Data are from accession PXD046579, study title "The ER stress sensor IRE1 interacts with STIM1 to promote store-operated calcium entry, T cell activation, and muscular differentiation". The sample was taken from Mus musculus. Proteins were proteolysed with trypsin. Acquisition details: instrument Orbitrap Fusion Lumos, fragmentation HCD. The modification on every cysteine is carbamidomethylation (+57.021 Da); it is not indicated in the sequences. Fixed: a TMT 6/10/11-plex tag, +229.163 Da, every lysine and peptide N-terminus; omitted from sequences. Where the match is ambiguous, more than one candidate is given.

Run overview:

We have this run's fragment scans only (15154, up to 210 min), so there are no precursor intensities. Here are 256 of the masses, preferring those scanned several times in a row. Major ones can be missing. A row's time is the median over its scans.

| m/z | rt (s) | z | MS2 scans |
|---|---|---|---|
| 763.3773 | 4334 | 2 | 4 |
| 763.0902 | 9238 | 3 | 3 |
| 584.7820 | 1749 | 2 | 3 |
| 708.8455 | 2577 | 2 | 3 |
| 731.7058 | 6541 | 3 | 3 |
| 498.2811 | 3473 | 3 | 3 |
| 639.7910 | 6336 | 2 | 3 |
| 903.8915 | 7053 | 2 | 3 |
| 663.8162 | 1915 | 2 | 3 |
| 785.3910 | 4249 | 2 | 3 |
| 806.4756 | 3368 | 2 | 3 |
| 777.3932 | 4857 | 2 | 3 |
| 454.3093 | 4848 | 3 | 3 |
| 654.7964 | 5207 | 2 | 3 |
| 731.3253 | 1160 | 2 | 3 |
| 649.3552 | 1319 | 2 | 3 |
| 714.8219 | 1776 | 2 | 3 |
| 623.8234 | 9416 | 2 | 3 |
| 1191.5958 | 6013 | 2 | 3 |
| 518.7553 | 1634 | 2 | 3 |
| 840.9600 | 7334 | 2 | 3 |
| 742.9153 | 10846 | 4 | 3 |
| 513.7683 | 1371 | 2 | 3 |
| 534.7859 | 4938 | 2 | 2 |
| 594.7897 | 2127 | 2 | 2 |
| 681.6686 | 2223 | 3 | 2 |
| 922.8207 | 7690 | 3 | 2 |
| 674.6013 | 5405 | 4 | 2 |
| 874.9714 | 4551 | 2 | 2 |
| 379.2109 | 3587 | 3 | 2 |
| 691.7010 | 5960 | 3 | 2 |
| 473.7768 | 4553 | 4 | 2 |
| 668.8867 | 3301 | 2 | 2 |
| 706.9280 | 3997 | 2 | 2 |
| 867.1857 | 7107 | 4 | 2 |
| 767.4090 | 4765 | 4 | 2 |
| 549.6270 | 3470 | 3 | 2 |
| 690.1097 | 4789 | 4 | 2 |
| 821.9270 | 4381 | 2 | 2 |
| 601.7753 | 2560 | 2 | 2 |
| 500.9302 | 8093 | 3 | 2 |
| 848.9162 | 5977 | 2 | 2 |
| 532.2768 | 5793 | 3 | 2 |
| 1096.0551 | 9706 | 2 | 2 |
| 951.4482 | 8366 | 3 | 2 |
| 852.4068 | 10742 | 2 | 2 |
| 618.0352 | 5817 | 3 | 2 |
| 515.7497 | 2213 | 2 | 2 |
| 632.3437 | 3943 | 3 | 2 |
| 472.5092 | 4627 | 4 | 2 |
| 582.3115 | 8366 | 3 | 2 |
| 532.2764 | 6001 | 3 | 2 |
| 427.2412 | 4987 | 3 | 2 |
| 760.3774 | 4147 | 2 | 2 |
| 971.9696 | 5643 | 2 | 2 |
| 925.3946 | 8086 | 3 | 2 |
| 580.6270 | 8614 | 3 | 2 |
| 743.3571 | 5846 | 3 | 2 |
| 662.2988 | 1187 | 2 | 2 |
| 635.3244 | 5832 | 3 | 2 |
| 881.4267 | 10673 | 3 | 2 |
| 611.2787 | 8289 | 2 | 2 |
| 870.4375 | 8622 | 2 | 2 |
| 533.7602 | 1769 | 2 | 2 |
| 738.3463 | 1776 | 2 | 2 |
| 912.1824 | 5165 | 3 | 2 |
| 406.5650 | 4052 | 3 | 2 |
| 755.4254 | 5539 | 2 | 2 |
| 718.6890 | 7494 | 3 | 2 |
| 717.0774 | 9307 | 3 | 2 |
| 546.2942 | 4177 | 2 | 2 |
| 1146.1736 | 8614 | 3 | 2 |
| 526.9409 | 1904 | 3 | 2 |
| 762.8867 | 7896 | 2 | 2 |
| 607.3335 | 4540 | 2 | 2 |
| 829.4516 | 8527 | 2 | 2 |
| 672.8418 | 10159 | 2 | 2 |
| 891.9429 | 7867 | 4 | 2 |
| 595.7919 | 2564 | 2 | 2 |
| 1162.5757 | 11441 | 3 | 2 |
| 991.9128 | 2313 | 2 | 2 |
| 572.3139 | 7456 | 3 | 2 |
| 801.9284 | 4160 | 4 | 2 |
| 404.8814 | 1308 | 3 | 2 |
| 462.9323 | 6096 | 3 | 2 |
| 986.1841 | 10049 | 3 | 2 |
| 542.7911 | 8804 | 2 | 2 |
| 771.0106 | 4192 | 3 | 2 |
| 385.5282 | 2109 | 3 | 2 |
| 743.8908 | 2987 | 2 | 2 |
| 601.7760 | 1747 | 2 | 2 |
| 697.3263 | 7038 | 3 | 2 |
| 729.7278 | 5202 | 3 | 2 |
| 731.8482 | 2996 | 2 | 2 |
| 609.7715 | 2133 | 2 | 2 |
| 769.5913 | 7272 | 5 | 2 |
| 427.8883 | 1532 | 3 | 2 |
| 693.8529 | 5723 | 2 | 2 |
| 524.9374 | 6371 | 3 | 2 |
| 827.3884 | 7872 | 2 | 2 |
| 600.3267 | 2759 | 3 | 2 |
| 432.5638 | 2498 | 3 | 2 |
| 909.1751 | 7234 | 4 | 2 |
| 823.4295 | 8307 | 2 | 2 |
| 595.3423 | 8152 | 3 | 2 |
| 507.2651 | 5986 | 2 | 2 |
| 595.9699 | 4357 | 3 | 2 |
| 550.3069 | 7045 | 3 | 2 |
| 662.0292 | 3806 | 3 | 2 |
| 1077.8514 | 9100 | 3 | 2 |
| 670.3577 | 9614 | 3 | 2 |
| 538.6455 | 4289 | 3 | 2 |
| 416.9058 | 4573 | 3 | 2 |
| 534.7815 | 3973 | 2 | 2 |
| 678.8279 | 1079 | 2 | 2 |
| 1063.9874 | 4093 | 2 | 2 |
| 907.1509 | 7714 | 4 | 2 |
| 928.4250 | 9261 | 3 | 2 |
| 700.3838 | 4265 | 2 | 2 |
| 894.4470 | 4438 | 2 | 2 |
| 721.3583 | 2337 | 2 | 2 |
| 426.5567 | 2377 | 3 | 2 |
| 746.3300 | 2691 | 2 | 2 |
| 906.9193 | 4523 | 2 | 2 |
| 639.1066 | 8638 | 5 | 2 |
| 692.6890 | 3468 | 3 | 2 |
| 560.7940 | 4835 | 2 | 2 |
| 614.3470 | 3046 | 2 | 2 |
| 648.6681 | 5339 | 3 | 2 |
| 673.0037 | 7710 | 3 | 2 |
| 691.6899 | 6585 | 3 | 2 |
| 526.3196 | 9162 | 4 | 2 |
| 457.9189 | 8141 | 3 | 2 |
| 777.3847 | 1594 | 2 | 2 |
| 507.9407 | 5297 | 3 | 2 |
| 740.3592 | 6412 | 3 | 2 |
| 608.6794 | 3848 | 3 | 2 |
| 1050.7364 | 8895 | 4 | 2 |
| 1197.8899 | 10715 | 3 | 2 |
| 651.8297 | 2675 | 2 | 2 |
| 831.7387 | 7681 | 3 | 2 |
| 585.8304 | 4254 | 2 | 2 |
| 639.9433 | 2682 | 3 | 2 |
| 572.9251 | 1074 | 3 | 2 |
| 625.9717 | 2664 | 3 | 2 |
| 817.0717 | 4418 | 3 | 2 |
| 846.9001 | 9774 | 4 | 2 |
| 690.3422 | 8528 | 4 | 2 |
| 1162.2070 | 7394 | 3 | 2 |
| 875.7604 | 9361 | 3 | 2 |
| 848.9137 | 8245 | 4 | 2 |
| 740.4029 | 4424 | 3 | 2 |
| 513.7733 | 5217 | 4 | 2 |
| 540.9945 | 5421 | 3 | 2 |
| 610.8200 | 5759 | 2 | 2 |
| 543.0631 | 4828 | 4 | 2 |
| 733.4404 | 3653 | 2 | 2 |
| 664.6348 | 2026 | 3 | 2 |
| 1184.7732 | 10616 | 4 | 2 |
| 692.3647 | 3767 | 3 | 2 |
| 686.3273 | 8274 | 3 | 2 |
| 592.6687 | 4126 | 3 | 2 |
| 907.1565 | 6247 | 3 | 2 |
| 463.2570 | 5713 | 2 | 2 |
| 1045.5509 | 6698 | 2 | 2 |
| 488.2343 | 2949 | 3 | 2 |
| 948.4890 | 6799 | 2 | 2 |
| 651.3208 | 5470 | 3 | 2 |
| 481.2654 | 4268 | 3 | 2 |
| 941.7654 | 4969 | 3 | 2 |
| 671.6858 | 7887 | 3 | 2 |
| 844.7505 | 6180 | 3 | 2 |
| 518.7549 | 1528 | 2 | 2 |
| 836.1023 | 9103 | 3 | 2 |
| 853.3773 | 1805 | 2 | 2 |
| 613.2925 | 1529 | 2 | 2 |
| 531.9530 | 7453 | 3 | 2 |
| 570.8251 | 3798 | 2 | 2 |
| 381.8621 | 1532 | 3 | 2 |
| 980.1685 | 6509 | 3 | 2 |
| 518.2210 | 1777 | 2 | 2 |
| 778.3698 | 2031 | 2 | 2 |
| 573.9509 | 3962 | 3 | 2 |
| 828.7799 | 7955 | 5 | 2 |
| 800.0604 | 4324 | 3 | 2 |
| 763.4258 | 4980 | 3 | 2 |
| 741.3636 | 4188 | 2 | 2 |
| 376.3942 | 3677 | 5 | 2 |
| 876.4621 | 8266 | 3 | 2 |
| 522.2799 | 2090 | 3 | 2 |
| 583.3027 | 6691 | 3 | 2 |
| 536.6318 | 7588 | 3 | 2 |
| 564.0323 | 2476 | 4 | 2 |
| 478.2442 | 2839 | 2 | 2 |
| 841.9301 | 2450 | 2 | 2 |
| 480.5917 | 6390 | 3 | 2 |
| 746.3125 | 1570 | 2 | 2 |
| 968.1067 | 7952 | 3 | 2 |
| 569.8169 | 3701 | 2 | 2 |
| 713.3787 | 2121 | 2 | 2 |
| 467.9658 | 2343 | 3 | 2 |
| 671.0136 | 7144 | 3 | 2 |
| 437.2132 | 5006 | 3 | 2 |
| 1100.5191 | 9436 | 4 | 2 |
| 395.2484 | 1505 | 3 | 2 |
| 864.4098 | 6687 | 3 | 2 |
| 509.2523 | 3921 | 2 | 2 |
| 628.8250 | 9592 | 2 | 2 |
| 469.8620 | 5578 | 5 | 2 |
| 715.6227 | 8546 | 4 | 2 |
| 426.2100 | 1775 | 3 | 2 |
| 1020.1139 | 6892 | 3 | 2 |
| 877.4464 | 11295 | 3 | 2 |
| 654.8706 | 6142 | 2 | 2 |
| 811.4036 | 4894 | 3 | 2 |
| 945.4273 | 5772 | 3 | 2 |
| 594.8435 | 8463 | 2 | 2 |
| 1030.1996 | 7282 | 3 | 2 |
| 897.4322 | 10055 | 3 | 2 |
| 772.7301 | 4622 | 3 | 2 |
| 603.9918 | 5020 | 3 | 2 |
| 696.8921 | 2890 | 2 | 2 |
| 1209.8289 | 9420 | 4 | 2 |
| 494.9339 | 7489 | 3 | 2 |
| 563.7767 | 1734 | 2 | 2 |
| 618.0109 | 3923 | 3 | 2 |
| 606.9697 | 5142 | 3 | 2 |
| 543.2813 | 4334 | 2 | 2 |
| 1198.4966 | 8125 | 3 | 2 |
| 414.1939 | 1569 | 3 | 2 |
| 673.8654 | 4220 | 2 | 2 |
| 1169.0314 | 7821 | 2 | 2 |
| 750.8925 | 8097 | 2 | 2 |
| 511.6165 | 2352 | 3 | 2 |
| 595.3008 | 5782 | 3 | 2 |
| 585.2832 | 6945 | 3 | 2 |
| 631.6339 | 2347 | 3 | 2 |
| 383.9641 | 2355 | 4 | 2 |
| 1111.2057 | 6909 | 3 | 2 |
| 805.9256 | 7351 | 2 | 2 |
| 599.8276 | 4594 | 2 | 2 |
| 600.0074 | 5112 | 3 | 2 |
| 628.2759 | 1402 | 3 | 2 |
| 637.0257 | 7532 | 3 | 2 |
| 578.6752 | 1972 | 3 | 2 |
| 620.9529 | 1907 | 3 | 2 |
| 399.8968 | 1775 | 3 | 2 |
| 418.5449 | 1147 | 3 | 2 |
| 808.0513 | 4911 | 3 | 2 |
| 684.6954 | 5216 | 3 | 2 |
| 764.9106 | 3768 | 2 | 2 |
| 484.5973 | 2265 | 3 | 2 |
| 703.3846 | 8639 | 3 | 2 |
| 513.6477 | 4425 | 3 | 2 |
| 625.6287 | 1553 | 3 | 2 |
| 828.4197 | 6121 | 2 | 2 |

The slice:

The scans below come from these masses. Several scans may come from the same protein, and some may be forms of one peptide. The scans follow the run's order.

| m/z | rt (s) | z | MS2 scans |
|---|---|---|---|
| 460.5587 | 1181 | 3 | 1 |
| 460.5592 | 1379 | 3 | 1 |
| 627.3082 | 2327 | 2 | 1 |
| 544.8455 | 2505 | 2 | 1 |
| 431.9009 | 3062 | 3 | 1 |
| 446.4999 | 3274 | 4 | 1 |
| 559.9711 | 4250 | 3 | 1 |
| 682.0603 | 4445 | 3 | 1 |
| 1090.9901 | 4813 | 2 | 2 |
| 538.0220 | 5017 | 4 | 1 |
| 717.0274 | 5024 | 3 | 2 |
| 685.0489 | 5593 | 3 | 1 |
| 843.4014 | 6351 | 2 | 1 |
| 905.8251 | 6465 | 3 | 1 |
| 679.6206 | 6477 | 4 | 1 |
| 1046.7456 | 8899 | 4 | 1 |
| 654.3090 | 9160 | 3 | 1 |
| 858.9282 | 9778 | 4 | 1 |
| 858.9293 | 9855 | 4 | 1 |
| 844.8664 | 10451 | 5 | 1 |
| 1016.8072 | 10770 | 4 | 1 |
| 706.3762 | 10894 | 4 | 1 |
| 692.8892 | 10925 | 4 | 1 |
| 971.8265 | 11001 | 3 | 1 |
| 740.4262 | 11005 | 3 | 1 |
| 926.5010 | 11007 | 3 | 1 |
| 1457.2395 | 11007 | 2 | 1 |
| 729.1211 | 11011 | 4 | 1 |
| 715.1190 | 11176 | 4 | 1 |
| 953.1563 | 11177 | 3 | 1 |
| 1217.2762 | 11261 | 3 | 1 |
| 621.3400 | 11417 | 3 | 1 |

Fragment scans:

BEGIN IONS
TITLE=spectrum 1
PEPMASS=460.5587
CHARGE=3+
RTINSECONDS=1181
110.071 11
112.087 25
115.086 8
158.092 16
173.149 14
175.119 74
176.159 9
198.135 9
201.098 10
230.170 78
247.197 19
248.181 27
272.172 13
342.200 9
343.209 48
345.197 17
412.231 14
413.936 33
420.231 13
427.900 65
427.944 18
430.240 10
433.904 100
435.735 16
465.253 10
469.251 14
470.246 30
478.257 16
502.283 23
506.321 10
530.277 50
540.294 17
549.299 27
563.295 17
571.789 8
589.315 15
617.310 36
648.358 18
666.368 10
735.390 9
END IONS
Interpreted peaks: y1+ +R (175.119), y3+ +PA (343.209), y4+ +S (430.240), y6++ +PR (342.200), b1+ +D (345.197), b4+ +GGA (530.277), y1-NH3+ (158.092), y4-H2O+ (412.231), y6-NH3+ (666.368), y10-H3PO4++ (469.251), b8-H3PO4++ (470.246), a4+ (502.283), parent-H3PO4+++ (427.900), R-NH3 immonium (112.087), intact tag (230.170)
Proposed peptide: DGGAS[Phospho]PRSPAR
How sure: fairly confident
Close rivals: DGGASPRS[Phospho]PAR (doubtful)
The peaks do not settle the modification site.
Protein: Histone RNA hairpin-binding protein (Slbp, P97440)

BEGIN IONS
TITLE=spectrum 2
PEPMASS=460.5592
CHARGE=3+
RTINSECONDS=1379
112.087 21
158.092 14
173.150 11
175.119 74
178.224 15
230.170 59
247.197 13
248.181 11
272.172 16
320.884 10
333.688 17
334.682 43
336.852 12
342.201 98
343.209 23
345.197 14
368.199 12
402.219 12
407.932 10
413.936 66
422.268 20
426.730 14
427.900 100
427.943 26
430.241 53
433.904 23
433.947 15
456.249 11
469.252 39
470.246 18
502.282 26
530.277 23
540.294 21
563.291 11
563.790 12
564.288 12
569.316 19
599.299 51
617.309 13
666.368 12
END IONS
The same precursor as scan 1, but 3 min later. Recurring here: that scan's b1+, b4+, y1+, y3+, y4+ and y6++.
Interpreted peaks: y1+ +R (175.119), y3+ +PA (343.209), y4+ +S (430.241), y6++ +PR (342.201), b1+ +D (345.197), b2+ +G (402.219), b4+ +GA (530.277), y1-NH3+ (158.092), y5-NH3+ (569.316), y6-NH3+ (666.368), y6-NH3++ (333.688), y10-H3PO4++ (469.252), b5-H3PO4+ (599.299), b7-H3PO4++ (426.730), b8-H3PO4++ (470.246), a4+ (502.282), parent-H3PO4+++ (427.900), R-NH3 immonium (112.087), intact tag (230.170)
Proposed peptide: DGGAS[Phospho]PRSPAR
How sure: confident
Close rivals: nothing close
Protein: Histone RNA hairpin-binding protein (Slbp, P97440)

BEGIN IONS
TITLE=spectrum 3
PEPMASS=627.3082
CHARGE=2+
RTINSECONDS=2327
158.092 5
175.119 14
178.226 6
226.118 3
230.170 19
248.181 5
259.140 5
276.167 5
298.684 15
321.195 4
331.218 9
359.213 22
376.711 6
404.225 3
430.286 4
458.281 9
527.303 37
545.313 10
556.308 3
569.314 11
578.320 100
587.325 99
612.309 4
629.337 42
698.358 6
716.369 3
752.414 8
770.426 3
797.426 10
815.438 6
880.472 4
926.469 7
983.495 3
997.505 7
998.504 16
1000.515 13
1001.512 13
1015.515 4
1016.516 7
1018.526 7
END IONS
Interpreted peaks: y1+ +R (175.119), y2+ +T (276.167), y3+ +Q (404.225), y5+ +PQ (629.337), b1+ +E (359.213), b2+ +V (458.281), y1-NH3+ (158.092), y2-NH3+ (259.140), y5-NH3+ (612.309), y6-H3PO4+ (698.358), y7-H3PO4+ (797.426), b3-H3PO4+ (527.303), b5-H3PO4+ (752.414), b6-H3PO4+ (880.472), a1+ (331.218), a2+ (430.286), parent-H3PO4++ (578.320), PQ internal (226.118), intact tag (230.170)
Proposed peptide: EVS[Phospho]PQQTR
How sure: confident
Close rivals: nothing close
Protein: E3 ubiquitin-protein ligase RAD18 (Rad18, Q9QXK2)

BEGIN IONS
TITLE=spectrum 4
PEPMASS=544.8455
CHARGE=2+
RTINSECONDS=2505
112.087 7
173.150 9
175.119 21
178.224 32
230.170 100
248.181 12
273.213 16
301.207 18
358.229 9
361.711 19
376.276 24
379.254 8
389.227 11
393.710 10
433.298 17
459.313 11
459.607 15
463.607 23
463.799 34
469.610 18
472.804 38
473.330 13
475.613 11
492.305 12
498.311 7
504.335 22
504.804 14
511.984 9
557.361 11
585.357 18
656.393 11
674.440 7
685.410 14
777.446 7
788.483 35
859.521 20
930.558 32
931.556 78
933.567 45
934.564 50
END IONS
Interpreted peaks: y1+ +K (376.276), y2+ +G (433.298), y3+ +A (504.335), y6+ +GVQ (788.483), b1+ +A (301.207), b2+ +G (358.229), b4+ +VQ (585.357), b5+ +A (656.393), a1+ (273.213), a4+ (557.361), intact tag (230.170)
Proposed peptide: AGVQAGK
How sure: leaning
Close rivals: nothing close
Protein: Uncharacterized protein (6030445D17Rik, Q8CD43), if the peptide is right

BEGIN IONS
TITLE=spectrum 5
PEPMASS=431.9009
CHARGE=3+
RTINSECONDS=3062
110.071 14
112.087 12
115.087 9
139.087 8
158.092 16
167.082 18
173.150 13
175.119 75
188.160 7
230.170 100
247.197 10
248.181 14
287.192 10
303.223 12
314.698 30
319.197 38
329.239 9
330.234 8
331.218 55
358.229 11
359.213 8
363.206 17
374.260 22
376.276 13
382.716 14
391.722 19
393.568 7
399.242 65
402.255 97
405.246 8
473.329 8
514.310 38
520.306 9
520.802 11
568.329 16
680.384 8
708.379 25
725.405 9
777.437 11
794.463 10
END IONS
Interpreted peaks: y1+ +R (175.119), y5++ (314.698), b1+ +T (331.218), b2+ +A (402.255), y1-NH3+ (158.092), y4-NH3+ (514.310), y7-H3PO4+ (794.463), b4-H3PO4+ (568.329), a1+ (303.223), a2+ (374.260), parent-H3PO4+++ (399.242), R-NH3 immonium (112.087), intact tag (230.170)
Proposed peptide: TAPS[Phospho]PSLRR
How sure: confident
Close rivals: nothing close
Protein: Shugoshin 2A (Sgo2a, Q7TSY8)

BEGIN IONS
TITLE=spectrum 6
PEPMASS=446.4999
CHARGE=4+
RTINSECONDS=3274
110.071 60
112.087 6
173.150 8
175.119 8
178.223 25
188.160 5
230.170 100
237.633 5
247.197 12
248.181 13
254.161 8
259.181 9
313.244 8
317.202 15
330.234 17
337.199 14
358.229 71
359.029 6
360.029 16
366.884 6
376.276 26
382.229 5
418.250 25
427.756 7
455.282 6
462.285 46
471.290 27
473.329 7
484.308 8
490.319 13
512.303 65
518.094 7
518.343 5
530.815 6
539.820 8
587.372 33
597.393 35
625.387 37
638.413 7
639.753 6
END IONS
Interpreted peaks: y1+ +K (376.276), y2+ +N (490.319), y3+ +P (587.372), b1+ +Q (358.229), b2+ +P (455.282), b3+ +G (512.303), b4+ +I (625.387), y6-H3PO4++ (462.285), y7-H3PO4++ (530.815), a1+ (330.234), a3+ (484.308), a4+ (597.393), PR internal (254.161), H immonium (110.071), R-NH3 immonium (112.087), intact tag (230.170)
Proposed peptide: QPGIHPRT[Phospho]PNK
How sure: confident
Close rivals: nothing close
Protein: Histone RNA hairpin-binding protein (Slbp, P97440)

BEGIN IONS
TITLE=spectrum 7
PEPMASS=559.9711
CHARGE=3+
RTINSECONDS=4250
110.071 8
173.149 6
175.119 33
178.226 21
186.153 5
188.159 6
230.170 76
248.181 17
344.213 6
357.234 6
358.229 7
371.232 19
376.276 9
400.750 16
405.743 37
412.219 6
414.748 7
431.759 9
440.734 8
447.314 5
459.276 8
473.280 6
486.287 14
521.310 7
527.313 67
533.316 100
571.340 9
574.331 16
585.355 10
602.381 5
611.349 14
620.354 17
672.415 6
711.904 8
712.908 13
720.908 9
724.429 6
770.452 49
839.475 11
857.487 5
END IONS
Interpreted peaks: y1+ +R (175.119), y4+ +NIA (473.280), y5+ +T (574.331), y7+ +PV (770.452), b1+ +Q (358.229), b2+ +Q (486.287), b3+ +V (585.355), b4++ +R (371.232), y8-H3PO4+ (839.475), b4-NH3+ (724.429), b5-H3PO4++ (405.743), b9-H3PO4++ (611.349), parent-H3PO4+++ (527.313), PVTN internal (412.219), intact tag (230.170)
Proposed peptide: QQVRS[Phospho]PVTNIAR
How sure: confident
Close rivals: nothing close
Protein: AP-2 complex subunit mu (Ap2m1, P84091)

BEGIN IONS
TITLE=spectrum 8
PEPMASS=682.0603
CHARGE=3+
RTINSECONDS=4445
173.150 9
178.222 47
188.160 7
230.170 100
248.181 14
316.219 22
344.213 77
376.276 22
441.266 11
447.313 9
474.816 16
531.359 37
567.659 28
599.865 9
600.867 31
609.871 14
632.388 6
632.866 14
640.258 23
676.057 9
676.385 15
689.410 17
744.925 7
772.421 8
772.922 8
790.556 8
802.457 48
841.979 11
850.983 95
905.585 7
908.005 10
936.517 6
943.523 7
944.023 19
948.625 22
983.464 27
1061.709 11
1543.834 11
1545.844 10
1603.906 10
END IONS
Interpreted peaks: y1+ +K (376.276), y3+ +GK (790.556), y5+ +GT (948.625), y5++ (474.816), y6+ +I (1061.709), y6++ (531.359), y8++ +SD (632.388), y9++ +N (689.410), y11+ +PE (1603.906), y11++ (802.457), y12++ +P (850.983), y12+++ (567.659), b1+ +N (344.213), b2+ +P (441.266), b7+ (983.464), y10-H2O++ (744.925), y12-H2O++ (841.979), a1+ (316.219), parent-H2O+++ (676.057), parent-NH3+++ (676.385), PPENSD internal (640.258), intact tag (230.170)
Proposed peptide: NPPENSDIGTGKK
How sure: confident
Close rivals: nothing close
Protein: Eukaryotic translation initiation factor 5 (Eif5, P59325)

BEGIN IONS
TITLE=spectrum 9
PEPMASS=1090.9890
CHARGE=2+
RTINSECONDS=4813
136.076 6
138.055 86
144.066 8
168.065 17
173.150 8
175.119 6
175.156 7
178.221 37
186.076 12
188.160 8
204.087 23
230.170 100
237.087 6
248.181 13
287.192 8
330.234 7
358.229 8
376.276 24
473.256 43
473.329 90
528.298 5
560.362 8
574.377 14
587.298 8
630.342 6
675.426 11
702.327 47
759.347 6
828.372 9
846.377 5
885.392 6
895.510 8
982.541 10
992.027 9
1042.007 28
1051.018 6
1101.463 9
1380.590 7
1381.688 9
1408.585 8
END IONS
Interpreted peaks: y1+ +K (376.276), y2+ +P (473.329), y3+ +T (574.377), y4+ +T (675.426), y6+ +GY (895.510), y7+ +S (982.541), b1+ +G (287.192), b2+ +A (358.229), b3+ +D (473.256), b4+ +N (587.298), b5+ +D (702.327), b6+ +G (759.347), b7+ +S (846.377), y12-H3PO4+ (1381.688), b7-H2O+ (828.372), b8-H2O+ (885.392), b10-H3PO4+ (1101.463), b13-H3PO4+ (1408.585), a2+ (330.234), parent-H3PO4++ (1042.007), Y immonium (136.076), intact tag (230.170)
Proposed peptide: GADNDGSGS[Phospho]ESGYTTPK
How sure: fairly confident
Close rivals: GADNDGS[Phospho]GSESGYTTPK (doubtful)
The peaks do not settle the modification site.
Protein: FMR1-interacting protein NUFIP2 (Nufip2, Q5F2E7)

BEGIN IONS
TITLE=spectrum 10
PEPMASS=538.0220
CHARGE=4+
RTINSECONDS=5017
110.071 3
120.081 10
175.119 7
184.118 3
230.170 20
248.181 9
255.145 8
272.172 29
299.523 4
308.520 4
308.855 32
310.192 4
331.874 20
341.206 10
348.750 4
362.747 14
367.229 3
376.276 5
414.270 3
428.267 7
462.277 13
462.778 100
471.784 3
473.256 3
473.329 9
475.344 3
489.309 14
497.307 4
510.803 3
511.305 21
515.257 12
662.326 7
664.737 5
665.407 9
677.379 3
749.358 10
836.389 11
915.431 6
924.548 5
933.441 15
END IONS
Interpreted peaks: y1+ +R (175.119), y2+ +P (272.172), y4+ +NE (515.257), y5+ +F (662.326), y6+ +S (749.358), y7+ +S (836.389), y8+ +P (933.441), b1+ +H (367.229), b1++ (184.118), b2++ +K (362.747), b3++ +M (428.267), y2-NH3+ (255.145), y8-H2O+ (915.431), b4-H3PO4+ (924.548), b4-H3PO4++ (462.778), b5-H3PO4++ (511.305), KM internal (489.309), H immonium (110.071), F immonium (120.081), intact tag (230.170)
Proposed peptide: HKMS[Phospho]PPPSSFNEPR
How sure: confident
Close rivals: nothing close
Protein: Ribonucleoprotein PTB-binding 1 (Raver1, Q9CW46)

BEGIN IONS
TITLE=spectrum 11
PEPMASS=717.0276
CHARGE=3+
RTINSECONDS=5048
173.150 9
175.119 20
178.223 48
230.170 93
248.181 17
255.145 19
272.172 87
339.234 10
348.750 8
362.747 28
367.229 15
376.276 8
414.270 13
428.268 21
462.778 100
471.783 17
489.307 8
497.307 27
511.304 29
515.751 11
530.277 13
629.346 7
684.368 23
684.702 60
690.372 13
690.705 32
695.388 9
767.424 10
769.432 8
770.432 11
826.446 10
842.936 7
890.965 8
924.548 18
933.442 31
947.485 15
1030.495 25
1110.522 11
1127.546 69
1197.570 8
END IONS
The same neutral mass as scan 10, at another charge. Shared peaks include scan 10's b1+, b2++, b3++, y1+, y2+ and y8+.
Interpreted peaks: y1+ +R (175.119), y2+ +P (272.172), y8+ (933.442), y9+ +P (1030.495), y9++ (515.751), y10+ +P (1127.546), b1+ +H (367.229), b2++ +K (362.747), b3++ +M (428.268), y2-NH3+ (255.145), y10-NH3+ (1110.522), y13-H3PO4++ (842.936), b4-H3PO4+ (924.548), b4-H3PO4++ (462.778), b5-H3PO4++ (511.304), b9-H3PO4++ (695.388), a1+ (339.234), parent-H3PO4+++ (684.368), KM internal (489.307), intact tag (230.170)
Proposed peptide: HKMS[Phospho]PPPSSFNEPR
How sure: confident
Close rivals: nothing close
Protein: Ribonucleoprotein PTB-binding 1 (Raver1, Q9CW46)

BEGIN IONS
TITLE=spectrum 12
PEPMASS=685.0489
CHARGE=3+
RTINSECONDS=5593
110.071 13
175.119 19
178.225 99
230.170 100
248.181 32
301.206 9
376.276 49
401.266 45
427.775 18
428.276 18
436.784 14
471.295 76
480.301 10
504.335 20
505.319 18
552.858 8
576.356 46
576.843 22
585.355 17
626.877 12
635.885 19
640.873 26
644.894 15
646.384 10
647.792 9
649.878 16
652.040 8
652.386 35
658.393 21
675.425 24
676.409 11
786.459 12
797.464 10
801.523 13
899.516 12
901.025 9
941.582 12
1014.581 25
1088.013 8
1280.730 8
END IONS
Interpreted peaks: y1+ +K (376.276), y2+ +E (505.319), y3+ +A (576.356), y4+ +V (675.425), y7+ +PNQ (1014.581), b3+ +VKD (801.523), b3++ (401.266), b4++ +A (436.784), y4-NH3+ (658.393), y5-NH3+ (786.459), y6-H2O+ (899.516), b4-H2O++ (427.775), b4-NH3++ (428.276), b5-H3PO4+ (941.582), b5-H3PO4++ (471.295), b7-H3PO4++ (576.843), b8-H3PO4+ (1280.730), b8-H3PO4++ (640.873), parent-H3PO4+++ (652.386), intact tag (230.170)
Proposed peptide: VKDAS[Phospho]PNQVAEK
How sure: confident
Close rivals: nothing close
Protein: ER membrane protein complex subunit 8 (Emc8, O70378)

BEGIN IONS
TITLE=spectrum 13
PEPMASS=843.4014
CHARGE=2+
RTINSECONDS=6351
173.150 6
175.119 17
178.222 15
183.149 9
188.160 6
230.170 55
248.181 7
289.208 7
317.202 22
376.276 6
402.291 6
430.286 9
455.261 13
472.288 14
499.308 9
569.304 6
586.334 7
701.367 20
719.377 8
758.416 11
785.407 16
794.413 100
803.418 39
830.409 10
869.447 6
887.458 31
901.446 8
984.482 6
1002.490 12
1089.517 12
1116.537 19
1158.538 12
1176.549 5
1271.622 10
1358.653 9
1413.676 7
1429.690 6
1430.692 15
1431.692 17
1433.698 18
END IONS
Interpreted peaks: y1+ +R (175.119), y4+ +PIS (472.288), y5+ +N (586.334), y7+ +AT (758.416), y8+ +E (887.458), y9+ +D (1002.490), y10+ +S (1089.517), b1+ +S (317.202), b2+ +L (430.286), y4-NH3+ (455.261), y5-NH3+ (569.304), y8-H2O+ (869.447), y9-H2O+ (984.482), y11-H3PO4+ (1158.538), y12-H3PO4+ (1271.622), b3-H3PO4+ (499.308), b5-H3PO4+ (701.367), b6-H3PO4+ (830.409), b7-H3PO4+ (901.446), b9-H3PO4+ (1116.537), a1+ (289.208), a2+ (402.291), parent-H3PO4++ (794.413), intact tag (230.170)
Proposed peptide: SLS[Phospho]SDEATNPISR
How sure: fairly confident
Close rivals: nothing close
Protein: FMR1-interacting protein NUFIP2 (Nufip2, Q5F2E7)

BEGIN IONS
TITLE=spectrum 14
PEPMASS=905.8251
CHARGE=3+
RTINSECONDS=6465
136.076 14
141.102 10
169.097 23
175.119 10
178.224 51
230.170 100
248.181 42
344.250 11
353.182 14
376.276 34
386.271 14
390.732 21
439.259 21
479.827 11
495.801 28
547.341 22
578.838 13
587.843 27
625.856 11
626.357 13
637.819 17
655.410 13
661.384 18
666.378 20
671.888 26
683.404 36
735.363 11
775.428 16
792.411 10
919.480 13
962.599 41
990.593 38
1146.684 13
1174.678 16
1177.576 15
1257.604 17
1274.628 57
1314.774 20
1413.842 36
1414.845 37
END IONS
Interpreted peaks: y1+ +K (376.276), y3+ +GN (547.341), y4+ +N (661.384), y5+ +N (775.428), y7+ +GS (919.480), y11+ (1177.576), y12+ +P (1274.628), y12++ (637.819), b1+ +R (386.271), b4+ +PAE (683.404), b5++ +P (390.732), b6++ +P (439.259), b7+ +L (990.593), b7++ (495.801), b9+ +PS (1174.678), b9++ (587.843), b11++ +PA (671.888), y12-NH3+ (1257.604), b4-NH3+ (666.378), b9-H2O++ (578.838), a4+ (655.410), a7+ (962.599), a9+ (1146.684), PA-CO internal (141.102), PA internal (169.097), PSPA internal (353.182), intact tag (230.170)
Proposed peptide: RPAEPPLPSPAVPGGGSGSNNGNK
How sure: confident
Close rivals: nothing close
Protein: Ribonucleoprotein PTB-binding 1 (Raver1, Q9CW46)

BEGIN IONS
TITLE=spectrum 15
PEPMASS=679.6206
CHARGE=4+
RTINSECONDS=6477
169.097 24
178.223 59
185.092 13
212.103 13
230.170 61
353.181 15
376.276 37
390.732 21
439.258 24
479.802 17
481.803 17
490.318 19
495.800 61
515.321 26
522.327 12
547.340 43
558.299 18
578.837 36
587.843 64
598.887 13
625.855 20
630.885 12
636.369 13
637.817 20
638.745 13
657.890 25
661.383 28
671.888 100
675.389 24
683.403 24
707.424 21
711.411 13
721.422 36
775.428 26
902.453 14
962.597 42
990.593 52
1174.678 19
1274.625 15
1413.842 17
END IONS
Same neutral mass as scan 14, at another charge and at about the same time. The peaks in common include that scan's b9++, b11++, y1+, y3+, y4+, y5+, y12+ and y12++.
Interpreted peaks: y1+ +K (376.276), y2+ +N (490.318), y3+ +G (547.340), y4+ +N (661.383), y5+ +N (775.428), y12+ (1274.625), y12++ (637.817), b4+ (683.403), b5++ +P (390.732), b6++ +P (439.258), b7+ +L (990.593), b7++ (495.800), b9+ +PS (1174.678), b9++ (587.843), b10++ +P (636.369), b11++ +A (671.888), b12++ +V (721.422), y7-NH3+ (902.453), b9-H2O++ (578.837), a7+ (962.597), PA internal (169.097), PS internal (185.092), PGG internal (212.103), PSPA internal (353.181), intact tag (230.170)
Proposed peptide: RPAEPPLPSPAVPGGGSGSNNGNK
How sure: confident
Close rivals: nothing close
Protein: Ribonucleoprotein PTB-binding 1 (Raver1, Q9CW46)

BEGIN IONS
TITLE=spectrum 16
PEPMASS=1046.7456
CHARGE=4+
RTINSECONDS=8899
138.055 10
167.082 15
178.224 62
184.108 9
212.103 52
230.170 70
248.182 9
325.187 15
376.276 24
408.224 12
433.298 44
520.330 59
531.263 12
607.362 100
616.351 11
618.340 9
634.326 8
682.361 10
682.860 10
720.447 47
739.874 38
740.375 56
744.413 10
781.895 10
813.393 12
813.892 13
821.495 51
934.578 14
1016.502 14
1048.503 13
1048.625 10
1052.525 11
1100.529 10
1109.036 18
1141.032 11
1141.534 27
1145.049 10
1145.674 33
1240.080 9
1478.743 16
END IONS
Interpreted peaks: y1+ +K (376.276), y2+ +G (433.298), y3+ +S (520.330), y4+ +S (607.362), y5+ +L (720.447), y6+ +T (821.495), y7+ +L (934.578), y8+ +N (1048.625), y9+ +P (1145.674), b4+ (634.326), b8++ (682.361), b9+ +D (1478.743), b9++ (739.874), b10++ +M[Oxidation] (813.393), b17-H3PO4++ (1141.032), PN-CO internal (184.108), PN internal (212.103), PNL internal (325.187), KEE internal (616.351), intact tag (230.170), b8++ isotope (682.860), b9++ isotope (740.375), b10++ isotope (813.892), b17-H3PO4++ isotope (1141.534)
Proposed peptide: STSENKEEDM[Oxidation]LS[Phospho]GTEADAGCGLSDPNLTLSSGK
How sure: tentative
Close rivals: STSENKEEDM[Oxidation]LSGT[Phospho]EADAGCGLSDPNLTLSSGK (doubtful); STSENKEEDM[Oxidation]LSGTEADAGCGLS[Phospho]DPNLTLSSGK (doubtful)
The peaks do not settle the modification site.
Protein: Leucine-rich repeat-containing protein 47 (Lrrc47, Q505F5)

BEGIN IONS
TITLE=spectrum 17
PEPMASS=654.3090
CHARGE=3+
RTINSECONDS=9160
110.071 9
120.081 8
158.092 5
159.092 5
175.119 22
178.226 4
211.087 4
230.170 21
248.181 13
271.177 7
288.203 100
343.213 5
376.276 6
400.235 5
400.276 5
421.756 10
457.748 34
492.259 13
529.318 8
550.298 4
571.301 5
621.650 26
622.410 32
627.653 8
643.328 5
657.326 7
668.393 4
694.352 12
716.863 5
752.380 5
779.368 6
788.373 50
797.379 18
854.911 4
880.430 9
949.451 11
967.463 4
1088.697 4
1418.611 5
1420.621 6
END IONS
Interpreted peaks: y1+ +R (175.119), y2+ +L (288.203), y4+ +FD (550.298), y6+ +GS (694.352), y7+ +W (880.430), b2+ +GL (400.276), b3+ +E (529.318), b4++ +R (343.213), b5++ +N (400.235), b6++ +D (457.748), y1-NH3+ (158.092), y2-NH3+ (271.177), y8-H3PO4+ (949.451), b4-NH3+ (668.393), b7-H3PO4++ (492.259), b10-H3PO4++ (657.326), b12-H3PO4++ (788.373), parent-H3PO4+++ (621.650), F immonium (120.081), W immonium (159.092), intact tag (230.170)
Proposed peptide: GLERNDS[Phospho]WGSFDLR
How sure: confident
Close rivals: nothing close
Protein: FMR1-interacting protein NUFIP2 (Nufip2, Q5F2E7)

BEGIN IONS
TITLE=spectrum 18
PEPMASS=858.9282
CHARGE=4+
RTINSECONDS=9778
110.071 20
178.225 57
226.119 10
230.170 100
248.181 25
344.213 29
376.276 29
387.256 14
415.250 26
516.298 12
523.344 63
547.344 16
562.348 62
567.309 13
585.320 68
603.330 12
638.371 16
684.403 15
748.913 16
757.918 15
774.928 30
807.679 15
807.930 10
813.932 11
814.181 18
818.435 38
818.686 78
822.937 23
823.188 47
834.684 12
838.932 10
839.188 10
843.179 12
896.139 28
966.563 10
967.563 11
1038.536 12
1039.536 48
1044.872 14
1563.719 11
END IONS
Interpreted peaks: y1+ +K (376.276), y2+ +F (523.344), y3+ +D (638.371), y5++ +KQ (562.348), y8++ +YFD (774.928), b1+ +N (344.213), b2+ +A (415.250), b3+ +T (516.298), b4-H3PO4+ (585.320), a2+ (387.256), intact tag (230.170)
Proposed peptide: NATS[Phospho]PQVQRPSFM[Oxidation]DYFDKQDFK
How sure: tentative
Close rivals: NATSPQVQRPS[Phospho]FM[Oxidation]DYFDKQDFK (doubtful)
The peaks do not settle the modification site.
Protein: Serine/threonine-protein kinase 3 (Stk3, Q9JI10)

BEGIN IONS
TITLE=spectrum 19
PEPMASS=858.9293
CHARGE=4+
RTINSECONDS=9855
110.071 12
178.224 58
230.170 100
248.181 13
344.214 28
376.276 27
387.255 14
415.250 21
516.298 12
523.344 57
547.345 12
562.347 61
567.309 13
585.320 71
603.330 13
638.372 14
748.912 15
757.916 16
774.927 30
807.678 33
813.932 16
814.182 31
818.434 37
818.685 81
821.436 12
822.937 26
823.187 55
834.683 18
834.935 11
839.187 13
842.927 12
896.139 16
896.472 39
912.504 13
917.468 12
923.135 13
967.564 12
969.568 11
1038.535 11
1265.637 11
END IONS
Interpreted peaks: y1+ +K (376.276), y2+ +F (523.344), y3+ +D (638.372), y5++ +KQ (562.347), y8++ +YFD (774.927), y18+++ (917.468), b1+ +N (344.214), b2+ +A (415.250), b3+ +T (516.298), b4-H3PO4+ (585.320), a2+ (387.255), parent-CH4SO++++ (842.927), intact tag (230.170)
Proposed peptide: NATS[Phospho]PQVQRPSFM[Oxidation]DYFDKQDFK
How sure: tentative
Close rivals: NATSPQVQRPS[Phospho]FM[Oxidation]DYFDKQDFK (tentative)
The peaks do not settle the modification site.
Protein: Serine/threonine-protein kinase 3 (Stk3, Q9JI10)

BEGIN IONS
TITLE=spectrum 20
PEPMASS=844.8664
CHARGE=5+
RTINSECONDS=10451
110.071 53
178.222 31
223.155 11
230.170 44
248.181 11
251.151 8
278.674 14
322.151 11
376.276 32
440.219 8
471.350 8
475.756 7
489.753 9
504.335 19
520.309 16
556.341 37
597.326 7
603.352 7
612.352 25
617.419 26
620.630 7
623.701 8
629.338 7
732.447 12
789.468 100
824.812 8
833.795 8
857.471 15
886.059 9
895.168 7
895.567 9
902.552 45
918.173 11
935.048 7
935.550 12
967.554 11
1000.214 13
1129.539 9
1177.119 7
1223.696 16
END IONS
Interpreted peaks: y1+ +K (376.276), y2+ +Q (504.335), y3+ +L (617.419), y4+ +D (732.447), y5+ +G (789.468), y6+ +I (902.552), y7++ +H (520.309), y9+ +PS (1223.696), y9++ (612.352), b5++ (440.219), b6++ +V (489.753), b12++ (935.048), b12+++ (623.701), y9-H2O++ (603.352), b3-H3PO4+ (556.341), b3-H3PO4++ (278.674), b12-H3PO4++ (886.059), HI-CO internal (223.155), HI internal (251.151), PSH internal (322.151), LK internal (471.350), H immonium (110.071), intact tag (230.170), b12++ isotope (935.550)
Proposed peptide: RTS[Phospho]PQVLGHILKPGTTESGALSLDPSHIGDLQK
How sure: leaning
Close rivals: RT[Phospho]SPQVLGHILKPGTTESGALSLDPSHIGDLQK (doubtful)
The peaks do not settle the modification site.
Protein: FMR1-interacting protein NUFIP2 (Nufip2, Q5F2E7)

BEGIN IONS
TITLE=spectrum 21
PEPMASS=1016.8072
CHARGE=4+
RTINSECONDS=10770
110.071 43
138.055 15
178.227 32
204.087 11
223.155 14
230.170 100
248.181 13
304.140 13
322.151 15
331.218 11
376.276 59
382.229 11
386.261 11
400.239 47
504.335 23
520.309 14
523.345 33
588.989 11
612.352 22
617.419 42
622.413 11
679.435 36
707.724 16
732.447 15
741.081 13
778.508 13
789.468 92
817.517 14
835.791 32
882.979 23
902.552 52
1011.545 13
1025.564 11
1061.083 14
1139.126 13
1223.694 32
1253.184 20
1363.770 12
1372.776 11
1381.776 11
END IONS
Interpreted peaks: y1+ +K (376.276), y2+ +Q (504.335), y3+ +L (617.419), y4+ +D (732.447), y5+ +G (789.468), y6+ +I (902.552), y7++ +H (520.309), y9+ +PS (1223.694), y9++ (612.352), b1+ +T (331.218), b2-H3PO4+ (400.239), PSH-H2O internal (304.140), PSH internal (322.151), H immonium (110.071), intact tag (230.170)
Proposed peptide: TS[Phospho]PQVLGHILKPGTTESGALSLDPSHIGDLQK
How sure: fairly confident
Close rivals: nothing close
Protein: FMR1-interacting protein NUFIP2 (Nufip2, Q5F2E7)

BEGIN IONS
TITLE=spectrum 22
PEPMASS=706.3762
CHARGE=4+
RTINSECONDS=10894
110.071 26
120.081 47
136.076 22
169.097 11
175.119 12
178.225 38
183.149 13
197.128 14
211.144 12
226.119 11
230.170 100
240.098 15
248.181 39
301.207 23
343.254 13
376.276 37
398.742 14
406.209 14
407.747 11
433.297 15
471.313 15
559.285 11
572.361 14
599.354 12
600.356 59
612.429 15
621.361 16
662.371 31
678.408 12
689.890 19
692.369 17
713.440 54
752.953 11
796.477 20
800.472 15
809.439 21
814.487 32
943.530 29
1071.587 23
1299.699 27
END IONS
Interpreted peaks: y1+ +K (376.276), y6++ (621.361), y7++ +H (689.890), b1+ +A (301.207), b4+ +FVD (662.371), b5+ +F (809.439), H immonium (110.071), F immonium (120.081), Y immonium (136.076), intact tag (230.170)
Proposed peptide: AFVDFFSQCLHEEYKSK
How sure: fairly confident
Close rivals: nothing close
Protein: Very-long-chain 3-oxoacyl-CoA reductase (Hsd17b12, O70503)

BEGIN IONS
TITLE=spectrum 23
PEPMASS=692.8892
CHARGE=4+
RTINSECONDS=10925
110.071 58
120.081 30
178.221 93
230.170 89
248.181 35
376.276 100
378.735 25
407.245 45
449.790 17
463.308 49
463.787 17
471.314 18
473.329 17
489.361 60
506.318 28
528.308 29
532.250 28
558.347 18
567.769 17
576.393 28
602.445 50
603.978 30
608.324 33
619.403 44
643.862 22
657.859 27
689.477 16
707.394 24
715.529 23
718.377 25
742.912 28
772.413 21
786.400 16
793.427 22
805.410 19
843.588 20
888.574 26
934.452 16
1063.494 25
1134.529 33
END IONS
Interpreted peaks: y1+ +K (376.276), y2+ +S (463.308), y3+ +I (576.393), y4+ +L (689.477), y6+ +AQ (888.574), b2+ +YL (506.318), b3+ +L (619.403), b4++ +H (378.735), b5++ +G (407.245), b6++ +L (463.787), b7++ +E (528.308), b8++ +C (608.324), b9++ +V (657.859), b10++ +V (707.394), b11++ +A (742.912), H immonium (110.071), intact tag (230.170)
Proposed peptide: YLLHGLECVVAMHQAQLISK
How sure: confident
Close rivals: nothing close
Protein: Eukaryotic translation initiation factor 5 (Eif5, P59325)

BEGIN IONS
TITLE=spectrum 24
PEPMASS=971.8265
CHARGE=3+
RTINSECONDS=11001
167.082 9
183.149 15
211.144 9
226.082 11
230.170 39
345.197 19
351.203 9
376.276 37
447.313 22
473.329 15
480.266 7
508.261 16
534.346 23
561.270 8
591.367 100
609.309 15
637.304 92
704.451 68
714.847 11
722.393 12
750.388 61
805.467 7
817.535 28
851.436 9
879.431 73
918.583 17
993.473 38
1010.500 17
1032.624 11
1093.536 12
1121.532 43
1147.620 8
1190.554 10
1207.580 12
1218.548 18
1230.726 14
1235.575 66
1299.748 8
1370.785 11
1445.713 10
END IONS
Interpreted peaks: y1+ +K (376.276), y2+ +A (447.313), y3+ +S (534.346), y4+ +G (591.367), y5+ +L (704.451), y6+ +L (817.535), y7+ +T (918.583), y8+ +N (1032.624), y10+ +PT (1230.726), b1+ +D (345.197), b2+ +Y (508.261), b3+ +E (637.304), b4+ +I (750.388), b5+ +E (879.431), b6+ +N (993.473), b7+ +Q (1121.532), b8+ +N (1235.575), b10+ +PL (1445.713), y11-H3PO4+ (1299.748), y12-H3PO4+ (1370.785), b8-NH3+ (1218.548), a2+ (480.266), a3+ (609.309), a4+ (722.393), a5+ (851.436), a7+ (1093.536), a8+ (1207.580), PL-CO internal (183.149), PL internal (211.144), intact tag (230.170)
Proposed peptide: DYEIENQNPLAS[Phospho]PTNTLLGSAK
How sure: confident
Close rivals: nothing close
Protein: FMR1-interacting protein NUFIP2 (Nufip2, Q5F2E7)

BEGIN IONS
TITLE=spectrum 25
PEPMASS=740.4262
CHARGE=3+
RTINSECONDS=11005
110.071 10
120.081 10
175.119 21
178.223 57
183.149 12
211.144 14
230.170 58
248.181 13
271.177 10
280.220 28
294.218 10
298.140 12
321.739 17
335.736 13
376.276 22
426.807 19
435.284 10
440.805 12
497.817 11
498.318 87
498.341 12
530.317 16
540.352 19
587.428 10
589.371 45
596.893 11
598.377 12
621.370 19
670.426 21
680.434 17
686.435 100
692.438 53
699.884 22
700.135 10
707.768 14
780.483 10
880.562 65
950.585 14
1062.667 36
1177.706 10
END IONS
Interpreted peaks: y1+ +R (175.119), y4+ +PII (498.341), y6+ +AT (670.426), y8+ +PL (880.562), b1+ +K (587.428), b1++ (294.218), b5++ (530.317), y2-NH3+ (271.177), y10-H3PO4+ (1062.667), b7-H3PO4++ (621.370), parent-H3PO4+++ (707.768), intact tag (230.170)
Proposed peptide: KM[Oxidation]PLDLS[Phospho]PLATPIIR
How sure: confident
Close rivals: nothing close
Protein: Cyclic AMP-dependent transcription factor ATF-2 (Atf2, P16951)

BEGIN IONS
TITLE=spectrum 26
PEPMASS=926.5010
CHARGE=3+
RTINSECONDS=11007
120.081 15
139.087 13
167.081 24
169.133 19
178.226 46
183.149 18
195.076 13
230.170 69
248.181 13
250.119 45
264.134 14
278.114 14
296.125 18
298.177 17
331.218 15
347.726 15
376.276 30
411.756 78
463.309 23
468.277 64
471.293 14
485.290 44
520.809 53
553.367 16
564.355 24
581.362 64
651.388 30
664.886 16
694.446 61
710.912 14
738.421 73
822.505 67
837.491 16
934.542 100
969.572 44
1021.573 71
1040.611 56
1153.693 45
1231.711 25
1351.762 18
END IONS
Interpreted peaks: y1+ +K (376.276), y2+ +S (463.309), y3+ +T (564.355), y4+ +S (651.388), y5+ +S (738.421), y6+ +V (837.491), y7+ +P (934.542), y8+ +S (1021.573), y10+ +PI (1231.711), y11++ +P (664.886), b1+ +T (331.218), b2+ +H (468.277), b3+ +L (581.362), b4+ +L (694.446), b4++ (347.726), b5+ +Q (822.505), b5++ (411.756), b6+ +F (969.572), b6++ (485.290), b7+ +A (1040.611), b7++ (520.809), b8+ +L (1153.693), b10-H3PO4+ (1351.762), a3+ (553.367), PIS internal (298.177), F immonium (120.081), intact tag (230.170)
Proposed peptide: THLLQFALES[Phospho]PPISPVSSTSK
How sure: confident
Close rivals: nothing close
Protein: E3 ubiquitin-protein ligase RAD18 (Rad18, Q9QXK2)

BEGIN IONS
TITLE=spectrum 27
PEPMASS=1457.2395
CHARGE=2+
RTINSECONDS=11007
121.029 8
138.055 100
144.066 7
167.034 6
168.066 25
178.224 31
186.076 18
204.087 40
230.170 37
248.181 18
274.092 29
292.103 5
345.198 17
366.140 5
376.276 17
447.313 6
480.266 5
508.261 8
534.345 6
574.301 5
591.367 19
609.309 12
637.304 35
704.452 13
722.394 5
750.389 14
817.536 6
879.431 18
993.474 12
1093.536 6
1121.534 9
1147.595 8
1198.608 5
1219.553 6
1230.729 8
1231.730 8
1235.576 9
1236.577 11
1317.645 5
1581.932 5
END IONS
Same neutral mass as scan 24, at another charge and at about the same time. Shared peaks include that scan's b8+, y1+, y2+, y3+, y4+, y5+, y6+ and y10+.
Interpreted peaks: y1+ +K (376.276), y2+ +A (447.313), y3+ +S (534.345), y4+ +G (591.367), y5+ +L (704.452), y6+ +L (817.536), y10+ (1230.729), b1+ +D (345.198), b2+ +Y (508.261), b3+ +E (637.304), b4+ +I (750.389), b5+ +E (879.431), b6+ +N (993.474), b7+ +Q (1121.534), b8+ +N (1235.576), a2+ (480.266), a3+ (609.309), a4+ (722.394), a7+ (1093.536), intact tag (230.170), y10+ isotope (1231.730), b8+ isotope (1236.577)
Proposed peptide: DYEIENQNPLAS[Phospho]PTNTLLGSAK
How sure: confident
Close rivals: nothing close
Protein: FMR1-interacting protein NUFIP2 (Nufip2, Q5F2E7)

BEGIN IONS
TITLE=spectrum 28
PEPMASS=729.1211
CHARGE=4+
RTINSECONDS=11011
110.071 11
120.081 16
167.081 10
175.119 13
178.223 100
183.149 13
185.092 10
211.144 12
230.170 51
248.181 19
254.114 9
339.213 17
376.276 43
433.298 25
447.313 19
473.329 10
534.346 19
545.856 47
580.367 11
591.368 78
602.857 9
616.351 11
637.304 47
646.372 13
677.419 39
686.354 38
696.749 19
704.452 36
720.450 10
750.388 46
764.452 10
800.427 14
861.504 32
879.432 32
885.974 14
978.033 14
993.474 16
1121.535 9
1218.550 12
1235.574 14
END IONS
The same neutral mass as scan 24, in a different charge state and at about the same time. Recurring here: scan 24's b6+, b7+, b8+, y1+, y2+, y3+, y4+ and y5+.
Interpreted peaks: y1+ +K (376.276), y2+ +A (447.313), y3+ +S (534.346), y4+ +G (591.368), y5+ +L (704.452), b3+ +DYE (637.304), b4+ +I (750.388), b5+ +E (879.432), b6+ +N (993.474), b7+ +Q (1121.535), b8+ +N (1235.574), b8-NH3+ (1218.550), intact tag (230.170)
Proposed peptide: DYEIENQNPLAS[Phospho]PTNTLLGSAK
How sure: leaning
Close rivals: DYEIENQNPLASPT[Phospho]NTLLGSAK (doubtful); DYEIENQNPLASPTNT[Phospho]LLGSAK (doubtful)
The peaks do not settle the modification site.
Protein: FMR1-interacting protein NUFIP2 (Nufip2, Q5F2E7)

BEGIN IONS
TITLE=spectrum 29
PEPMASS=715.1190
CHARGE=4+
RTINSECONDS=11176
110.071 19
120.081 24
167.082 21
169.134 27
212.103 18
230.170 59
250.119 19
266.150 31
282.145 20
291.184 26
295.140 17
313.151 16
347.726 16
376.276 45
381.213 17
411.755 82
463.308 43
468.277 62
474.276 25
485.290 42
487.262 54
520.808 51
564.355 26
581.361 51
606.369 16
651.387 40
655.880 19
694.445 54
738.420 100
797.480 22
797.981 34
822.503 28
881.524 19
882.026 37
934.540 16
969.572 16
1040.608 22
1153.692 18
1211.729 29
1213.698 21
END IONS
Compared with scan 26, the neutral mass is about 79.97 Da heavier. The peaks in common include scan 26's b7++, b8+, y1+, y2+, y3+, y4+, y5+ and y7+.
Interpreted peaks: y1+ +K (376.276), y2+ +S (463.308), y3+ +T (564.355), y4+ +S (651.387), y5+ +S (738.420), y7+ +PV (934.540), b2+ +TH (468.277), b3+ +L (581.361), b3++ (291.184), b4+ +L (694.445), b4++ (347.726), b5+ +Q (822.503), b5++ (411.755), b6+ +F (969.572), b6++ (485.290), b7+ +A (1040.608), b7++ (520.808), b8+ +L (1153.692), y10-H3PO4+ (1213.698), y11-H3PO4++ (655.880), H immonium (110.071), F immonium (120.081), intact tag (230.170)
Proposed peptide: THLLQFALES[Phospho]PPIS[Phospho]PVSSTSK
How sure: confident
Close rivals: nothing close
Protein: E3 ubiquitin-protein ligase RAD18 (Rad18, Q9QXK2)

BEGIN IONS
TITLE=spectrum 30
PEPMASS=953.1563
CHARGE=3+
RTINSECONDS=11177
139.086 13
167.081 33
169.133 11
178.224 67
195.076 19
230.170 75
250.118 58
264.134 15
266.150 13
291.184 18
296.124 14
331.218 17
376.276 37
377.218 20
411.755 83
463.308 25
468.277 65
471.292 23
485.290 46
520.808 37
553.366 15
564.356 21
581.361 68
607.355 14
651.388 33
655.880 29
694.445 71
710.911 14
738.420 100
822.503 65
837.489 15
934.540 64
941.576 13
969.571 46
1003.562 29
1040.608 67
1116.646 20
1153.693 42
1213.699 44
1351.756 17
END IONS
The same neutral mass as scan 29, in a different charge state and at about the same time. The peaks in common include that scan's b7++, b8+, y1+, y2+, y3+, y4+, y5+ and y7+.
Interpreted peaks: y1+ +K (376.276), y2+ +S (463.308), y3+ +T (564.356), y4+ +S (651.388), y5+ +S (738.420), y6+ +V (837.489), y7+ +P (934.540), b1+ +T (331.218), b2+ +H (468.277), b3+ +L (581.361), b3++ (291.184), b4+ +L (694.445), b5+ +Q (822.503), b5++ (411.755), b6+ +F (969.571), b6++ (485.290), b7+ +A (1040.608), b7++ (520.808), b8+ +L (1153.693), y8-H3PO4+ (1003.562), y9-H3PO4+ (1116.646), y10-H3PO4+ (1213.699), y10-H3PO4++ (607.355), y11-H3PO4++ (655.880), b10-H3PO4+ (1351.756), a3+ (553.366), a6+ (941.576), intact tag (230.170)
Proposed peptide: THLLQFALES[Phospho]PPIS[Phospho]PVSSTSK
How sure: confident
Close rivals: nothing close
Protein: E3 ubiquitin-protein ligase RAD18 (Rad18, Q9QXK2)

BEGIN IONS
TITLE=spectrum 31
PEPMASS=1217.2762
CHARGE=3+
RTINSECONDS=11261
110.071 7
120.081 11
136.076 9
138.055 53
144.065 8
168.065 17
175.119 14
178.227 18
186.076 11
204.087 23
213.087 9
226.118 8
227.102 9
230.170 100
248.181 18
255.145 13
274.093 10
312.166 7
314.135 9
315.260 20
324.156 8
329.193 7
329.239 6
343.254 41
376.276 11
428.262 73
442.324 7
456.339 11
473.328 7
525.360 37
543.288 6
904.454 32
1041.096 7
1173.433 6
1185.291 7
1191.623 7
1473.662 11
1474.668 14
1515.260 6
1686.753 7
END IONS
Interpreted peaks: y1+ +R (175.119), y3+ +GP (329.193), y4+ +V (428.262), y5+ +D (543.288), y8+ +YPT (904.454), y13+ (1473.662), b1+ +L (343.254), b2+ +L (456.339), y2-NH3+ (255.145), y3-NH3+ (312.166), b3-H3PO4+ (525.360), a1+ (315.260), PD internal (213.087), PE internal (227.102), PTD internal (314.135), PPE internal (324.156), F immonium (120.081), Y immonium (136.076), intact tag (230.170), y13+ isotope (1474.668)
Proposed peptide: LLS[Phospho]PIASNRLPPEPGLPDSYGFDYPTDVGPR
How sure: fairly confident
Close rivals: nothing close
Protein: Ribonucleoprotein PTB-binding 1 (Raver1, Q9CW46)

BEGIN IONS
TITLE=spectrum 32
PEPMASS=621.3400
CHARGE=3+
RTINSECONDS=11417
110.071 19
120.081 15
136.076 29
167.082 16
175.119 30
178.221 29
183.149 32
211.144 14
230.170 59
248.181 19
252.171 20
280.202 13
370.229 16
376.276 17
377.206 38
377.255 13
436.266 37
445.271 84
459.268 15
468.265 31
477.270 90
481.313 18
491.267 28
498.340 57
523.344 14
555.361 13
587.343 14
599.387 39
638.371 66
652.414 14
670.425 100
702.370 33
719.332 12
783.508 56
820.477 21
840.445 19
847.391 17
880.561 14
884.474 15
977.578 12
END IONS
Compared with scan 25, this peptide measures about 357.26 Da lighter. The peaks in common include that scan's y1+, y4+, y6+ and y8+.
Interpreted peaks: y1+ +R (175.119), y4+ +PII (498.340), y5+ +T (599.387), y6+ +A (670.425), y7+ +L (783.508), y8+ +P (880.561), b1+ +M[Oxidation] (377.206), b3+ +PL (587.343), b4+ +D (702.370), y4-NH3+ (481.313), y6-H2O+ (652.414), b3-CH4SO+ (523.344), b4-CH4SO+ (638.371), b6-H3PO4+ (884.474), intact tag (230.170)
Proposed peptide: M[Oxidation]PLDLS[Phospho]PLATPIIR
How sure: confident
Close rivals: nothing close
Protein: Cyclic AMP-dependent transcription factor ATF-2 (Atf2, P16951)

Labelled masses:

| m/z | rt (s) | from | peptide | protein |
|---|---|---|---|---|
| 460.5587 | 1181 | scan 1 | DGGAS[Phospho]PRSPAR (site uncertain) | Slbp |
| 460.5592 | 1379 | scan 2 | DGGAS[Phospho]PRSPAR | Slbp |
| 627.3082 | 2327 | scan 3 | EVS[Phospho]PQQTR | Rad18 |
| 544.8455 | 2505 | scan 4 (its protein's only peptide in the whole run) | AGVQAGK (uncertain) | Uncharacterized protein (Q8CD43), if the peptide is right (rests on one peptide) |
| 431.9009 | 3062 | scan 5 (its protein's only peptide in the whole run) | TAPS[Phospho]PSLRR | Sgo2a (rests on one peptide) |
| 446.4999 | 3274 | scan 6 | QPGIHPRT[Phospho]PNK | Slbp |
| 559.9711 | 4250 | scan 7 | QQVRS[Phospho]PVTNIAR | Ap2m1 |
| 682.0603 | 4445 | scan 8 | NPPENSDIGTGKK | Eif5 |
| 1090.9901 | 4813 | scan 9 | GADNDGSGS[Phospho]ESGYTTPK (site uncertain) | Nufip2 |
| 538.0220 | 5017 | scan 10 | HKMS[Phospho]PPPSSFNEPR | Raver1 |
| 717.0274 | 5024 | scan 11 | HKMS[Phospho]PPPSSFNEPR | Raver1 |
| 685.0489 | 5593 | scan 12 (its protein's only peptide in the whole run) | VKDAS[Phospho]PNQVAEK | Emc8 (rests on one peptide) |
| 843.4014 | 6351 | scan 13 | SLS[Phospho]SDEATNPISR | Nufip2 |
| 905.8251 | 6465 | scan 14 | RPAEPPLPSPAVPGGGSGSNNGNK | Raver1 |
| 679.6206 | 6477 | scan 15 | RPAEPPLPSPAVPGGGSGSNNGNK | Raver1 |
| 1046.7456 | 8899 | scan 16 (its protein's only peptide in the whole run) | STSENKEEDM[Oxidation]LS[Phospho]GTEADAGCGLSDPNLTLSSGK (site uncertain) | Lrrc47 (rests on one peptide) |
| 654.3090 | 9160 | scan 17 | GLERNDS[Phospho]WGSFDLR | Nufip2 |
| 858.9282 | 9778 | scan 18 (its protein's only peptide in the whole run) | NATS[Phospho]PQVQRPSFM[Oxidation]DYFDKQDFK (site uncertain) | Stk3 (rests on one peptide) |
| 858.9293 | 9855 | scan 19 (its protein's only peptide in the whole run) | NATS[Phospho]PQVQRPSFM[Oxidation]DYFDKQDFK (site uncertain) | Stk3 (rests on one peptide) |
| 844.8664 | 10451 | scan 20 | RTS[Phospho]PQVLGHILKPGTTESGALSLDPSHIGDLQK (site uncertain) | Nufip2 |
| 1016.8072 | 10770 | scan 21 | TS[Phospho]PQVLGHILKPGTTESGALSLDPSHIGDLQK | Nufip2 |
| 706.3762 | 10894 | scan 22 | AFVDFFSQCLHEEYKSK | Hsd17b12 |
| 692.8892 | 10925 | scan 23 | YLLHGLECVVAMHQAQLISK | Eif5 |
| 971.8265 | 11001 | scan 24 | DYEIENQNPLAS[Phospho]PTNTLLGSAK | Nufip2 |
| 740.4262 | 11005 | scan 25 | KM[Oxidation]PLDLS[Phospho]PLATPIIR | Atf2 |
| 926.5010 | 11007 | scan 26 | THLLQFALES[Phospho]PPISPVSSTSK | Rad18 |
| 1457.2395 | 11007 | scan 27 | DYEIENQNPLAS[Phospho]PTNTLLGSAK | Nufip2 |
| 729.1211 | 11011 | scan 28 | DYEIENQNPLAS[Phospho]PTNTLLGSAK (site uncertain) | Nufip2 |
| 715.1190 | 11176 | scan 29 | THLLQFALES[Phospho]PPIS[Phospho]PVSSTSK | Rad18 |
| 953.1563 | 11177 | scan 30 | THLLQFALES[Phospho]PPIS[Phospho]PVSSTSK | Rad18 |
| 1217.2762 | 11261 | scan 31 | LLS[Phospho]PIASNRLPPEPGLPDSYGFDYPTDVGPR | Raver1 |
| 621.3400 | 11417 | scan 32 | M[Oxidation]PLDLS[Phospho]PLATPIIR | Atf2 |

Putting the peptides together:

- Scans 1, 2 and 6: 2 peptides of Histone RNA hairpin-binding protein (Slbp, P97440). These scans cover residues 16-26 and 164-174 of its 275 residues.
- Scans 3, 26, 29 and 30: 2 peptides of E3 ubiquitin-protein ligase RAD18 (Rad18, Q9QXK2). These scans cover residues 90-110 and 483-490 of its 509 residues.
- Scans 8 and 23: 2 peptides of Eukaryotic translation initiation factor 5 (Eif5, P59325). These scans cover residues 144-156 and 311-330 of its 429 residues.
- Scans 9, 13, 17, 20, 21, 24, 27 and 28: 6 peptides of FMR1-interacting protein NUFIP2 (Nufip2, Q5F2E7). These scans cover residues 111-123, 207-223, 568-600, 615-636 and 643-656 of its 692 residues.
- Scans 10, 11, 14, 15 and 31: 3 peptides of Ribonucleoprotein PTB-binding 1 (Raver1, Q9CW46). These scans cover residues 543-566, 574-604 and 623-636 of its 748 residues.
- Scans 25 and 32: 2 peptides of Cyclic AMP-dependent transcription factor ATF-2 (Atf2, P16951). These scans cover residues 88-102 of its 487 residues.